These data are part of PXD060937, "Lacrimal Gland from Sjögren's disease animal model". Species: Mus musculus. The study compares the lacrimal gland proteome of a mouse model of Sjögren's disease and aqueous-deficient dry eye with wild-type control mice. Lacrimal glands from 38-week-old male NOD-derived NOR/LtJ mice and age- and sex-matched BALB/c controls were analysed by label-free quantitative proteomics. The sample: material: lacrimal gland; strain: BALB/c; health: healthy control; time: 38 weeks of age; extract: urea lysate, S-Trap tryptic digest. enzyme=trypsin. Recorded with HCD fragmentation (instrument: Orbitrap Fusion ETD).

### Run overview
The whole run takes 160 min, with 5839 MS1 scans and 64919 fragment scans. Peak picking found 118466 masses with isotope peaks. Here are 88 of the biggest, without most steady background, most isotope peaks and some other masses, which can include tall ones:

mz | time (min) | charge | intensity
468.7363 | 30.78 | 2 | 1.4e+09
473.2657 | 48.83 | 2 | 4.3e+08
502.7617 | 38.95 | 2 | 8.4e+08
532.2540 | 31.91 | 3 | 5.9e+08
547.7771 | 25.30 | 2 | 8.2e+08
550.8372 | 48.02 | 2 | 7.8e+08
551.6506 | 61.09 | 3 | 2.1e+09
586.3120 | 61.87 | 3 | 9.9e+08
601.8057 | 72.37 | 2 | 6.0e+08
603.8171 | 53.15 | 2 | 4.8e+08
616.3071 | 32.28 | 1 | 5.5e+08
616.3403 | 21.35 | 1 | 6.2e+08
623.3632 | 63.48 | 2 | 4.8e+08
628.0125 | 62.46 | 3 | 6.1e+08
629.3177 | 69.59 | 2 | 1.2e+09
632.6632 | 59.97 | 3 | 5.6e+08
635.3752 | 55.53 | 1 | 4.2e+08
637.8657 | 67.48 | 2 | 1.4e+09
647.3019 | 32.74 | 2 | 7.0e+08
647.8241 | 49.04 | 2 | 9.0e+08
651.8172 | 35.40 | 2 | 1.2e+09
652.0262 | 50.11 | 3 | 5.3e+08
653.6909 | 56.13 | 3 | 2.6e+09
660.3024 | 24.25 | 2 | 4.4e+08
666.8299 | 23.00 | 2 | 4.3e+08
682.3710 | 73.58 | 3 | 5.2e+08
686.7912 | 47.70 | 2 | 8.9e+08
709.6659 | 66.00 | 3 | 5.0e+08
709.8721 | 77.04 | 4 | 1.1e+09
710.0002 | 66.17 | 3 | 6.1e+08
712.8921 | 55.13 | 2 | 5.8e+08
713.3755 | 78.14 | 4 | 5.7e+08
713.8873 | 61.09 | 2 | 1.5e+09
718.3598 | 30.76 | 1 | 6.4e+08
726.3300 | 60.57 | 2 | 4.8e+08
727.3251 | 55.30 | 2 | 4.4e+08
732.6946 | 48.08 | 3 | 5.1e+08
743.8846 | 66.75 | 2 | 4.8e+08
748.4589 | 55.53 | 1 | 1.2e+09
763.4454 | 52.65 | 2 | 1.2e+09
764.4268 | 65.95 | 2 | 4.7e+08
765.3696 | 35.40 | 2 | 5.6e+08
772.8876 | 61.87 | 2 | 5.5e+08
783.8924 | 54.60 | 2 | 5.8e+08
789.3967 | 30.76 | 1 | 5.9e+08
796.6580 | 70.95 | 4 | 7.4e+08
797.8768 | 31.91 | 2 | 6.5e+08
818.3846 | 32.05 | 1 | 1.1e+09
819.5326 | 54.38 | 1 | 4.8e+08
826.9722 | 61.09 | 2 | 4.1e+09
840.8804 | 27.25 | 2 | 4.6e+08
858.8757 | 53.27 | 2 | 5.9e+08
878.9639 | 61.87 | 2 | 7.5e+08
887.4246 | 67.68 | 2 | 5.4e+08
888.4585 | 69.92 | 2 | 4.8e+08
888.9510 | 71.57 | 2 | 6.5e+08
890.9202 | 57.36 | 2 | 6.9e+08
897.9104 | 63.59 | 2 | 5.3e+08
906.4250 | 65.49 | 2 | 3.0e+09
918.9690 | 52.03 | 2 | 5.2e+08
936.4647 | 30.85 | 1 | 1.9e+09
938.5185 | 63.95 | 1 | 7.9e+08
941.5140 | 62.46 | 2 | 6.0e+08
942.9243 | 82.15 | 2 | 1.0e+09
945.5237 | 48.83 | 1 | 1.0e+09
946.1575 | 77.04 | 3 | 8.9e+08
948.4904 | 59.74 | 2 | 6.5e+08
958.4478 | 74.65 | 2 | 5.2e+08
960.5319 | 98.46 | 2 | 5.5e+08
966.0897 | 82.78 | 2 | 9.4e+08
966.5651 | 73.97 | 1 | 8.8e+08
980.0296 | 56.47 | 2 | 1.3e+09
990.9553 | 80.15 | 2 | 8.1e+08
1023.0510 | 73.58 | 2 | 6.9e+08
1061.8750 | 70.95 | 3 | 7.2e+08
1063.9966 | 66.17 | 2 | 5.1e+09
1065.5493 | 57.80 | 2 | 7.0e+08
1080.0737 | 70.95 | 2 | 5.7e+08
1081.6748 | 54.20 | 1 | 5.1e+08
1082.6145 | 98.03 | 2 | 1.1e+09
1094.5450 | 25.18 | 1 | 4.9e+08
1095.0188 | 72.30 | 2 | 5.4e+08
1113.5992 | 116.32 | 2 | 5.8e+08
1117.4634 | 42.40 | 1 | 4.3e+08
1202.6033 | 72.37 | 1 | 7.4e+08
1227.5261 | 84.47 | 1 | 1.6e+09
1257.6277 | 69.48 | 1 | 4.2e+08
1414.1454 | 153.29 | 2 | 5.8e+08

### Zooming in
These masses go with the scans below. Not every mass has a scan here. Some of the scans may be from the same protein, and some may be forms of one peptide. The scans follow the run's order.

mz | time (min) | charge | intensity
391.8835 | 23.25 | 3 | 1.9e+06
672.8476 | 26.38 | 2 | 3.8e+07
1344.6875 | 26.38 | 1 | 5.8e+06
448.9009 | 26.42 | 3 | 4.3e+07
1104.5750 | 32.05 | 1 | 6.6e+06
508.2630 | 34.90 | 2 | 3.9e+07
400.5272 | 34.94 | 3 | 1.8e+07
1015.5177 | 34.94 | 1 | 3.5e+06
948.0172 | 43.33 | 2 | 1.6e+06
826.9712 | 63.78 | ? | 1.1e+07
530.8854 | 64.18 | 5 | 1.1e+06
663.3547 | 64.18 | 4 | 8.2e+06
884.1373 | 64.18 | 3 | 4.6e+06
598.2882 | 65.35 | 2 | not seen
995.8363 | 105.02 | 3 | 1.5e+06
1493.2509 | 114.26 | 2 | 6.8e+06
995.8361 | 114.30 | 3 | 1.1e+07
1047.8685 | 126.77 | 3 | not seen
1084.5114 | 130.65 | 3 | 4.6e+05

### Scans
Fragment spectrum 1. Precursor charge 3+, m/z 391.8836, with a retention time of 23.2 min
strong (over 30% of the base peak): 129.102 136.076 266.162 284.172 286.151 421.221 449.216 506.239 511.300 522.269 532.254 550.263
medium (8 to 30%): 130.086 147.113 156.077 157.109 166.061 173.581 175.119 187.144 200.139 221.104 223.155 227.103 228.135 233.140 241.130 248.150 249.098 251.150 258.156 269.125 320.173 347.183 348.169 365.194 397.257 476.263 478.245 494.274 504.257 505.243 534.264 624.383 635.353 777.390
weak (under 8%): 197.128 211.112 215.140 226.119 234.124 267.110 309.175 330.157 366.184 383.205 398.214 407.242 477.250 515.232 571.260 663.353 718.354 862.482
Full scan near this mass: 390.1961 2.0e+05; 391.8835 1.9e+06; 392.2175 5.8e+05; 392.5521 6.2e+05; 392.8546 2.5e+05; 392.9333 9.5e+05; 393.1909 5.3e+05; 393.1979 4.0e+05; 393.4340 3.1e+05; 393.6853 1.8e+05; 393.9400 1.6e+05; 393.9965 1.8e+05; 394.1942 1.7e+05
Annotated peaks: y1+ (147.113), y2+ (284.172), y3+ (397.257), y4+ (511.300), y5+ (624.383), b2+ (286.151), b3+ (449.216), b4+ (550.263), b5+ (663.353), b6+ (777.390), y1-H2O+ (129.102), y1-NH3+ (130.086), y2-H2O+ (266.162), y4-NH3+ (494.274), b2-NH3+ (269.125), b4-H2O+ (532.254), a2+ (258.156), a3+ (421.221), a4+ (522.269), a5+ (635.353), internal TI-CO (187.144), internal TI-H2O (197.128), internal IN-CO (200.139), internal TI (215.140), internal IH-CO (223.155), internal IN (228.135), internal IH (251.150), internal NIH (365.194), imm. Y (136.076)
Rank 1: REYTINIHK
Certainty: high
Other possibilities: none
From: Large ribosomal subunit protein eL31 (Rpl31, P62900)

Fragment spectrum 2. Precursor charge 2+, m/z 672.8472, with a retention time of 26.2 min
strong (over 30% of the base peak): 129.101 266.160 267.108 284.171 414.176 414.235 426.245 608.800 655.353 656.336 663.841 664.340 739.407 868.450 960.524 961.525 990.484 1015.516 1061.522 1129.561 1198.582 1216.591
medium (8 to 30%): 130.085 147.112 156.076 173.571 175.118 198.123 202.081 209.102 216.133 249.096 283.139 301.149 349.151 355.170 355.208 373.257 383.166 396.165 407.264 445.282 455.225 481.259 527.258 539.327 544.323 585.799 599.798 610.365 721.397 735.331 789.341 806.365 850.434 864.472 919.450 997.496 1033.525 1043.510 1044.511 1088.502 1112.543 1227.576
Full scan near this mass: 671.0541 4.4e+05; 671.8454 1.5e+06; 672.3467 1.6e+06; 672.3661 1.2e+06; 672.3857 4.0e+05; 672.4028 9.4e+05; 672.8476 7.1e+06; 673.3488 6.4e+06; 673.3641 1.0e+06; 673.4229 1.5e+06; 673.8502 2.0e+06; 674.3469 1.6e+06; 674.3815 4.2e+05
Annotated peaks: y1+ (147.112), y2+ (284.171), y3+ (355.208), y4+ (426.245), y5+ (539.327), y6+ (610.365), y7+ (739.407), y8+ (868.450), y9+ (1015.516), y10+ (1129.561), y11+ (1216.591), y11++ (608.800), b2+ (216.133), b6+ (735.331), b7+ (806.365), b8+ (919.450), b9+ (990.484), b10+ (1061.522), b11+ (1198.582), b11++ (599.798), y1-H2O+ (129.101), y1-NH3+ (130.085), y2-H2O+ (266.160), y7-H2O+ (721.397), y8-H2O+ (850.434), y10-NH3+ (1112.543), b2-H2O+ (198.123), b7-NH3+ (789.341), b10-H2O+ (1043.510), a10+ (1033.525), prec-H2O++ (663.841), prec-NH3++ (664.340), internal SN (202.081), internal AH (209.102), internal SNF (349.151), b10-H2O+ isotope (1044.511)
Rank 1: KSNFEEALAAHK
Certainty: high
Other possibilities: none
From: Protein disulfide-isomerase (P4hb, P09103)

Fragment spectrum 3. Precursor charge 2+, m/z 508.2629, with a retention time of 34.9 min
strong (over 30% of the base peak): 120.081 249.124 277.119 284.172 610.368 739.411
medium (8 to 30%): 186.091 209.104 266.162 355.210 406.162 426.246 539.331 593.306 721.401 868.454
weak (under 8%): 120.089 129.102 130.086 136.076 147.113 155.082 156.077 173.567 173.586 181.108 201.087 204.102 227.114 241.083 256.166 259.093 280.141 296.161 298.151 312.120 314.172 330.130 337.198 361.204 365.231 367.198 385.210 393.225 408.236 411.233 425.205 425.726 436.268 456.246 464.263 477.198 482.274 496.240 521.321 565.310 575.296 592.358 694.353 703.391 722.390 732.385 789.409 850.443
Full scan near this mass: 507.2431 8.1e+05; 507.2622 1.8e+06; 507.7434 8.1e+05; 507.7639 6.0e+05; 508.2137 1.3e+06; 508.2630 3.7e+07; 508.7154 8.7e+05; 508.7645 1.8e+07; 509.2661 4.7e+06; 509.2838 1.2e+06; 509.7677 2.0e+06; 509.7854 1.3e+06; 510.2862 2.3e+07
Against scan 2, this peptide measures about 329.17 Da lighter. The peaks in common include that scan's y1+, y2+, y3+, y4+, y5+, y6+, y7+ and y8+. Moved by the same mass: scan 2's b6+ to 406.162 (b3+ here), b7+ to 477.198 (b4+ here).
Annotated peaks: y1+ (147.113), y2+ (284.172), y3+ (355.210), y4+ (426.246), y5+ (539.331), y6+ (610.368), y7+ (739.411), y8+ (868.454), b2+ (277.119), b3+ (406.162), b4+ (477.198), y1-H2O+ (129.102), y1-NH3+ (130.086), y2-H2O+ (266.162), y3-H2O+ (337.198), y4-H2O+ (408.236), y7-H2O+ (721.401), y7-NH3+ (722.390), y7-H2O++ (361.204), y8-H2O+ (850.443), y8-H2O++ (425.726), a2+ (249.124), internal AH-CO (181.108), internal EA (201.087), internal AH (209.104), internal EE-H2O (241.083), internal ALA (256.166), internal EE (259.093), internal AAH (280.141), internal EAL-H2O (296.161), internal EEA-H2O (312.120), internal EAL (314.172), internal EEA (330.130), internal EALA (385.210), internal LAAH (393.225), imm. F (120.081)
Rank 1: FEEALAAHK
Certainty: high
Other possibilities: none
From: Protein disulfide-isomerase (P4hb, P09103)

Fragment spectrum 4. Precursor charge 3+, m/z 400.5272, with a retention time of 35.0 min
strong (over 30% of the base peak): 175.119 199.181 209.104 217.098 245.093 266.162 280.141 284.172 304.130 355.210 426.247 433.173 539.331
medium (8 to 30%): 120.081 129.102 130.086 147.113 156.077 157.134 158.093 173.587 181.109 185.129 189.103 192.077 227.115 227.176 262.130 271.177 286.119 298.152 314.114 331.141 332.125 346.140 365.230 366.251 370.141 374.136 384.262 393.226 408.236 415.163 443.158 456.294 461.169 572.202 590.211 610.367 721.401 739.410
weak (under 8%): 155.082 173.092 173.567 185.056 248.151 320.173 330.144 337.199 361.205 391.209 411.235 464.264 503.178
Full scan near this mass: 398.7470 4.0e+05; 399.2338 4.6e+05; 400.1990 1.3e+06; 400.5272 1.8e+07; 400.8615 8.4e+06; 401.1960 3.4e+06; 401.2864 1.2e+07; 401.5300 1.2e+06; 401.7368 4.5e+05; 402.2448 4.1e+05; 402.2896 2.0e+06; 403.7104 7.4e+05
Against scan 2, the neutral mass is about 145.12 Da lighter. The peaks in common include that scan's y1+, y2+, y3+, y4+, y5+, y6+ and y7+. Shifted by that mass: scan 2's b6+ to 590.211 (b5+ here).
Annotated peaks: y1+ (147.113), y2+ (284.172), y3+ (355.210), y4+ (426.247), y5+ (539.331), y6+ (610.367), y7+ (739.410), b2+ (185.056), b3+ (332.125), b4+ (461.169), b5+ (590.211), y1-H2O+ (129.102), y1-NH3+ (130.086), y2-H2O+ (266.162), y3-H2O+ (337.199), y4-H2O+ (408.236), y7-H2O+ (721.401), y7-H2O++ (361.205), b3-H2O+ (314.114), b4-H2O+ (443.158), b5-H2O+ (572.202), a3+ (304.130), a4+ (433.173), internal AAH (280.141), internal N[Ammonia-loss]FE (374.136), internal LAAH (393.226), internal N[Ammonia-loss]FEE (503.178), imm. F (120.081)
Rank 1: SN[Ammonia-loss]FEEALAAHK
Certainty: medium
Other possibilities: none
From: Protein disulfide-isomerase (P4hb, P09103), if the peptide is right

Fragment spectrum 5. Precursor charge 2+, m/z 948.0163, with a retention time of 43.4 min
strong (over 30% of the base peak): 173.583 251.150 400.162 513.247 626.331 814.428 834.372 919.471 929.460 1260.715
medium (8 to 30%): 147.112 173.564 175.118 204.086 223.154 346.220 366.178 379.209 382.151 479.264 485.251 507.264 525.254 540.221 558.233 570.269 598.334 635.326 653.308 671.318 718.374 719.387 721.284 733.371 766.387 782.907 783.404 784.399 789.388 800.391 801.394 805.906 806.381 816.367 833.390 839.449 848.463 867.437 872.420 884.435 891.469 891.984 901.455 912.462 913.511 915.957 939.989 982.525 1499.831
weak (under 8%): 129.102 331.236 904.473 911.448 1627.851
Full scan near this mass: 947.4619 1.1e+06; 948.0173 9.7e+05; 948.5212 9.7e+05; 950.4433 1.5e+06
Annotated peaks: y1+ (147.112), y3+ (331.236), y8+ (913.511), y11+ (1260.715), y15++ (891.469), b2+ (251.150), b3+ (379.209), b4+ (507.264), b5+ (635.326), b8+ (982.525), b12++ (733.371), b13++ (782.907), b14++ (839.449), y1-H2O+ (129.102), y14-NH3+ (1627.851), y14-NH3++ (814.428), a2+ (223.154), b13++ isotope (783.404)
Rank 1: LHQQQPLHPEWAVLAK
Certainty: high
Other possibilities: none
From: Methylmalonyl-CoA mutase, mitochondrial (Mmut, P16332)

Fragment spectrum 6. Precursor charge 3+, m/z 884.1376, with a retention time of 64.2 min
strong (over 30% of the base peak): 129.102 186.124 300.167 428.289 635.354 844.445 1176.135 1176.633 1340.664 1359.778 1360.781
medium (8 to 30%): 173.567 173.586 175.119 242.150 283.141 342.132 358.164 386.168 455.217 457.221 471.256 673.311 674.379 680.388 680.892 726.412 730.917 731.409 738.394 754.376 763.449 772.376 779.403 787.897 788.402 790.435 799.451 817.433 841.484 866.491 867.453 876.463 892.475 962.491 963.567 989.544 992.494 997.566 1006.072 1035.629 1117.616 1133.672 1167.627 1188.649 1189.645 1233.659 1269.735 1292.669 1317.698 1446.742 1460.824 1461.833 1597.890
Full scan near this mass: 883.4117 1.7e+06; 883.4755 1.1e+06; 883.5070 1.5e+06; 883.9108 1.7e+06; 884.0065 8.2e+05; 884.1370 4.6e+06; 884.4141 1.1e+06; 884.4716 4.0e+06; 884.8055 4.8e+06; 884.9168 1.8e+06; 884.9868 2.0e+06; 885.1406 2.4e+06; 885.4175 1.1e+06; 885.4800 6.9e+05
Annotated peaks: y1+ (175.119), y5+ (635.354), y6+ (763.449), y8+ (963.567), y10+ (1133.672), y12+ (1359.778), y12++ (680.388), y13+ (1460.824), y13++ (730.917), y14+ (1597.890), y14++ (799.451), y15++ (892.475), y20++ (1176.135), b2+ (186.124), b3+ (300.167), b7+ (754.376), b8+ (867.453), b14++ (787.897), y14-H2O++ (790.435), y20-NH3++ (1167.627), b3-NH3+ (283.141), internal PED (342.132), internal EDL (358.164), internal PEDL (455.217), y12++ isotope (680.892), b14++ isotope (788.402), y20++ isotope (1176.633), y12+ isotope (1360.781), y13+ isotope (1461.833)
Rank 1: GKNPEDLIWHTPEGISIKPLYSR
Certainty: high
Other possibilities: none
From: Methylmalonyl-CoA mutase, mitochondrial (Mmut, P16332)

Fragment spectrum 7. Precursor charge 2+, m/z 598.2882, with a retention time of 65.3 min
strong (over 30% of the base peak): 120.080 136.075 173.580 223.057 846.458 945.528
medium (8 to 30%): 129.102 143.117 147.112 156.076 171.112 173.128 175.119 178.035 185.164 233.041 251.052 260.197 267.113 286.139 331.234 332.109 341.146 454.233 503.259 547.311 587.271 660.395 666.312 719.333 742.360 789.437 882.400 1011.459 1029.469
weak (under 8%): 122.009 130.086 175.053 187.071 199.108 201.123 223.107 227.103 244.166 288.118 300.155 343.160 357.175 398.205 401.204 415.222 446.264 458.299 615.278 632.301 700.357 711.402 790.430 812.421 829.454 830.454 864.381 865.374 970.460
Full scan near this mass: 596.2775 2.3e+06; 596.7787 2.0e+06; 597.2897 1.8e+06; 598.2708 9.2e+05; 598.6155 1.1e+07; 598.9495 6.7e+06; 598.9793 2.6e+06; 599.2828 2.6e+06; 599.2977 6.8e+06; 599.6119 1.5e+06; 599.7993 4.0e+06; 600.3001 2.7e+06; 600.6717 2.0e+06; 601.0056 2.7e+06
Annotated peaks: y1+ (147.112), y2+ (260.197), y3+ (331.234), y4+ (446.264), y5+ (547.311), y6+ (660.395), y7+ (789.437), y8+ (846.458), y9+ (945.528), b2+ (251.052), y1-H2O+ (129.102), y1-NH3+ (130.086), y8-NH3++ (415.222), b2-H2O+ (233.041), b3-H2O+ (332.109), a1+ (122.009), a2+ (223.057), internal VGE (286.139), internal TDA (288.118), internal GEI (300.155), internal GEIT (401.204)
Rank 1: C[Methylthio]TVGEITDALK
Certainty: high
Other possibilities: none
From: Methylmalonyl-CoA mutase, mitochondrial (Mmut, P16332)

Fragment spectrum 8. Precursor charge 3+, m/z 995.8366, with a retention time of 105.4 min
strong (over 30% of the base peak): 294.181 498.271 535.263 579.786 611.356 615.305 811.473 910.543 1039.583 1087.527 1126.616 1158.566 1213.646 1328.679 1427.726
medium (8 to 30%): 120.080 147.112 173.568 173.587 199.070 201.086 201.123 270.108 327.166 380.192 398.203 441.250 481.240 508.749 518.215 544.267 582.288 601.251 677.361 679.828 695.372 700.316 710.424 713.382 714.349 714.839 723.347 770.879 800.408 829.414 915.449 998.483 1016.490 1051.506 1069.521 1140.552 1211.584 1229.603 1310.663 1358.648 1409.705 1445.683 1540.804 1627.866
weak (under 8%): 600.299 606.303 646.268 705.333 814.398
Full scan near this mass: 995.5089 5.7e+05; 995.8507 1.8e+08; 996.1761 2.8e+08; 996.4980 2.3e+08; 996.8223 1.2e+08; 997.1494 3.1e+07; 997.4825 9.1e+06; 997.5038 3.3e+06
Annotated peaks: y1+ (147.112), y2+ (294.181), y3+ (441.250), y4+ (498.271), y5+ (611.356), y6+ (710.424), y7+ (811.473), y8+ (910.543), y9+ (1039.583), y10+ (1126.616), y11+ (1213.646), y12+ (1328.679), y15+ (1627.866), b4+ (327.166), b5+ (398.203), b7+ (600.299), b8+ (713.382), b9+ (800.408), b10+ (915.449), b11+ (1016.490), b12+ (1087.527), b13+ (1158.566), b14+ (1229.603), b15+ (1358.648), b16+ (1445.683), y12-H2O+ (1310.663), b5-H2O+ (380.192), b6-H2O+ (481.240), b7-H2O+ (582.288), b8-H2O+ (695.372), b11-H2O+ (998.483), b12-H2O+ (1069.521), b13-H2O+ (1140.552), b14-H2O+ (1211.584), internal AE (201.086), internal LS (201.123), imm. F (120.080)
Rank 1: TGPAATTLSDTAAAESLVDSSEVTVIGFFK
Certainty: high
Other possibilities: none
From: Protein disulfide-isomerase (P4hb, P09103)

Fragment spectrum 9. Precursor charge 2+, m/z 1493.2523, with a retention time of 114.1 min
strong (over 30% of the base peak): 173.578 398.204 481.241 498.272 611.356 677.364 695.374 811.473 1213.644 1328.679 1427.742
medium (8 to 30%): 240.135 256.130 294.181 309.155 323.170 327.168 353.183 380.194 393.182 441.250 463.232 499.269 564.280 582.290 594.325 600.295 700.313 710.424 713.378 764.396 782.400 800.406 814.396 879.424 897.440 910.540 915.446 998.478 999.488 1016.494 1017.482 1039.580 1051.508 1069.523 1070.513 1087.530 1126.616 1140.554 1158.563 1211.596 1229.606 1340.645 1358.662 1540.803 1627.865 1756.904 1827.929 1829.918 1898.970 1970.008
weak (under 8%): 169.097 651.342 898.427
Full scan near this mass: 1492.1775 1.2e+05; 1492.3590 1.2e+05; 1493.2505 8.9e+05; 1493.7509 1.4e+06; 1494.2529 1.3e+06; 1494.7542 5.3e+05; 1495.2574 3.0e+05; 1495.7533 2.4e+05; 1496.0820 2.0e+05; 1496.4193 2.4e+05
Same neutral mass as scan 8, in a different charge state, but 9 min later. The peaks in common include scan 8's y6+, y7+, y8+, y9+, y10+, y11+, y12+ and y15+.
Annotated peaks: y2+ (294.181), y3+ (441.250), y4+ (498.272), y5+ (611.356), y6+ (710.424), y7+ (811.473), y8+ (910.540), y9+ (1039.580), y10+ (1126.616), y11+ (1213.644), y12+ (1328.679), y13+ (1427.742), y14+ (1540.803), y15+ (1627.865), y16+ (1756.904), y17+ (1827.929), y18+ (1898.970), y19+ (1970.008), b3+ (256.130), b4+ (327.168), b5+ (398.204), b7+ (600.295), b8+ (713.378), b9+ (800.406), b10+ (915.446), b11+ (1016.494), b12+ (1087.530), b13+ (1158.563), b14+ (1229.606), b15+ (1358.662), y5-NH3+ (594.325), b4-H2O+ (309.155), b5-H2O+ (380.194), b6-H2O+ (481.241), b7-H2O+ (582.290), b8-H2O+ (695.374), b9-H2O+ (782.400), b10-H2O+ (897.440), b11-H2O+ (998.478), b12-H2O+ (1069.523), b13-H2O+ (1140.554), b14-H2O+ (1211.596), b15-H2O+ (1340.645), internal PA (169.097), internal PAA (240.135), b11-H2O+ isotope (999.488)
Rank 1: TGPAATTLSDTAAAESLVDSSEVTVIGFFK
Certainty: high
Other possibilities: none
From: Protein disulfide-isomerase (P4hb, P09103)

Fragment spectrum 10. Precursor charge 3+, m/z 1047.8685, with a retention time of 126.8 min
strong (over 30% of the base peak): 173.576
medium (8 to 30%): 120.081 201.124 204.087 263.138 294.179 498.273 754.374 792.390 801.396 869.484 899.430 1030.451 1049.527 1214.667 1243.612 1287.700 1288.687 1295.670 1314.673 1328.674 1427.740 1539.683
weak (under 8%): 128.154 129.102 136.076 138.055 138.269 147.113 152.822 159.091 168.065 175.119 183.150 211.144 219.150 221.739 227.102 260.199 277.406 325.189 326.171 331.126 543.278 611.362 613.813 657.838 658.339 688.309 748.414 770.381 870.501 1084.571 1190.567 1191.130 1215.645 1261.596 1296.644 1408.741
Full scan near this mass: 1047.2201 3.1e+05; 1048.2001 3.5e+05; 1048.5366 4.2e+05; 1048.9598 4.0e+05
Relative to scan 9, the neutral mass is about 156.09 Da heavier. Recurring here: scan 9's y2+, y4+, y5+, y12+ and y13+. Moved by the same mass: scan 9's b8+ to 869.484 (b9+ here), b12+ to 1243.612 (b13+ here), b13+ to 1314.673 (b14+ here).
Annotated peaks: y1+ (147.113), y2+ (294.179), y4+ (498.273), y5+ (611.362), y12+ (1328.674), y13+ (1427.740), b9+ (869.484), b13+ (1243.612), b14+ (1314.673), b14++ (657.838), b17++ (801.396), y1-H2O+ (129.102), b13-NH3++ (613.813), b14-H2O+ (1296.644), b17-H2O++ (792.390), imm. F (120.081), b14++ isotope (658.339)
Rank 1: RTGPAATTLSDTAAAESLVDSSEVTVIGFFK
Certainty: fairly high
Other possibilities: none
From: Protein disulfide-isomerase (P4hb, P09103)

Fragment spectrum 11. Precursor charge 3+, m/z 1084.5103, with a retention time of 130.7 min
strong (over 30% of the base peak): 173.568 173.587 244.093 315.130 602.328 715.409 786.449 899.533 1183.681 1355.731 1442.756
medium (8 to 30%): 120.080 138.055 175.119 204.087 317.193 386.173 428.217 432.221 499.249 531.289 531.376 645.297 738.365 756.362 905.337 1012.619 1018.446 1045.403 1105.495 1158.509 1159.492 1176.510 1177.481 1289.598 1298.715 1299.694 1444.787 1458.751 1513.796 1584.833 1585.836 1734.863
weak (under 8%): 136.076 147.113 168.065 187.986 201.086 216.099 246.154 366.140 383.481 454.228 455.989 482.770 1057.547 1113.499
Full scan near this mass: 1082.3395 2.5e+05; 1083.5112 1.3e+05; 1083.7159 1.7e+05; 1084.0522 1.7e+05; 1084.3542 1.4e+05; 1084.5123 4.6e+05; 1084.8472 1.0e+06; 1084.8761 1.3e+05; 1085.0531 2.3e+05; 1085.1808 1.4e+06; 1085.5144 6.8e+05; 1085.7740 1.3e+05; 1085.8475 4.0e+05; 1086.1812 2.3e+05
Annotated peaks: y1+ (175.119), y2+ (246.154), y3+ (317.193), y4+ (432.221), y5+ (531.289), y6+ (602.328), y7+ (715.409), y8+ (786.449), y9+ (899.533), y10+ (1012.619), y12+ (1183.681), y13+ (1298.715), y14+ (1355.731), y15+ (1442.756), y16+ (1513.796), y17+ (1584.833), b2+ (244.093), b3+ (315.130), b4+ (428.217), b5+ (499.249), b7+ (756.362), b8+ (905.337), b9+ (1018.446), b11+ (1176.510), b12+ (1289.598), b11-H2O+ (1158.509), b11-NH3+ (1159.492), a2+ (216.099), internal AE (201.086), y17+ isotope (1585.836)
Rank 1: DQALAEQC[Methylthio]LSALTQC[Methylthio]AASGDGNILALAVDAAR
Certainty: high
Other possibilities: none
From: Methylmalonyl-CoA mutase, mitochondrial (Mmut, P16332)

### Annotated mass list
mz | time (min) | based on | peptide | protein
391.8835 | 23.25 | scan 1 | REYTINIHK | Rpl31
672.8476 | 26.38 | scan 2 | KSNFEEALAAHK | P4hb
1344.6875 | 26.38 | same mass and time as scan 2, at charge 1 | KSNFEEALAAHK | P4hb
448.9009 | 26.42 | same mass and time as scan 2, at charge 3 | KSNFEEALAAHK | P4hb
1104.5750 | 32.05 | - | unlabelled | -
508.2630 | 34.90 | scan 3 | FEEALAAHK | P4hb
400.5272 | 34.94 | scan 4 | SN[Ammonia-loss]FEEALAAHK (uncertain) | P4hb, if the peptide is right
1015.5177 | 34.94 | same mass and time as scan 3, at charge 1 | FEEALAAHK | P4hb
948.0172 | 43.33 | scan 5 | LHQQQPLHPEWAVLAK | Mmut
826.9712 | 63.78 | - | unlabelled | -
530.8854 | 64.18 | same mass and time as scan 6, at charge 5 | GKNPEDLIWHTPEGISIKPLYSR | Mmut
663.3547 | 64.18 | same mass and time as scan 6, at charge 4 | GKNPEDLIWHTPEGISIKPLYSR | Mmut
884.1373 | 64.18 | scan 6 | GKNPEDLIWHTPEGISIKPLYSR | Mmut
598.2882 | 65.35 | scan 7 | C[Methylthio]TVGEITDALK | Mmut
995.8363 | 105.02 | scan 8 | TGPAATTLSDTAAAESLVDSSEVTVIGFFK | P4hb
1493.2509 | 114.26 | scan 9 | TGPAATTLSDTAAAESLVDSSEVTVIGFFK | P4hb
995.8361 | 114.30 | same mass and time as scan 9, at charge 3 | TGPAATTLSDTAAAESLVDSSEVTVIGFFK | P4hb
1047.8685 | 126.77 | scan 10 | RTGPAATTLSDTAAAESLVDSSEVTVIGFFK | P4hb
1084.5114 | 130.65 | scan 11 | DQALAEQC[Methylthio]LSALTQC[Methylthio]AASGDGNILALAVDAAR | Mmut

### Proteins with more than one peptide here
- Scans 2, 3, 8, 9 and 10: 4 peptides of Protein disulfide-isomerase (P4hb, P09103). These scans cover residues 33-44 and 134-164 of its 509 residues. Scan 4 may belong here too.
- Scans 5, 6, 7 and 11: 4 peptides of Methylmalonyl-CoA mutase, mitochondrial (Mmut, P16332). These scans cover residues 31-46, 51-73, 524-555 and 558-568 of its 748 residues.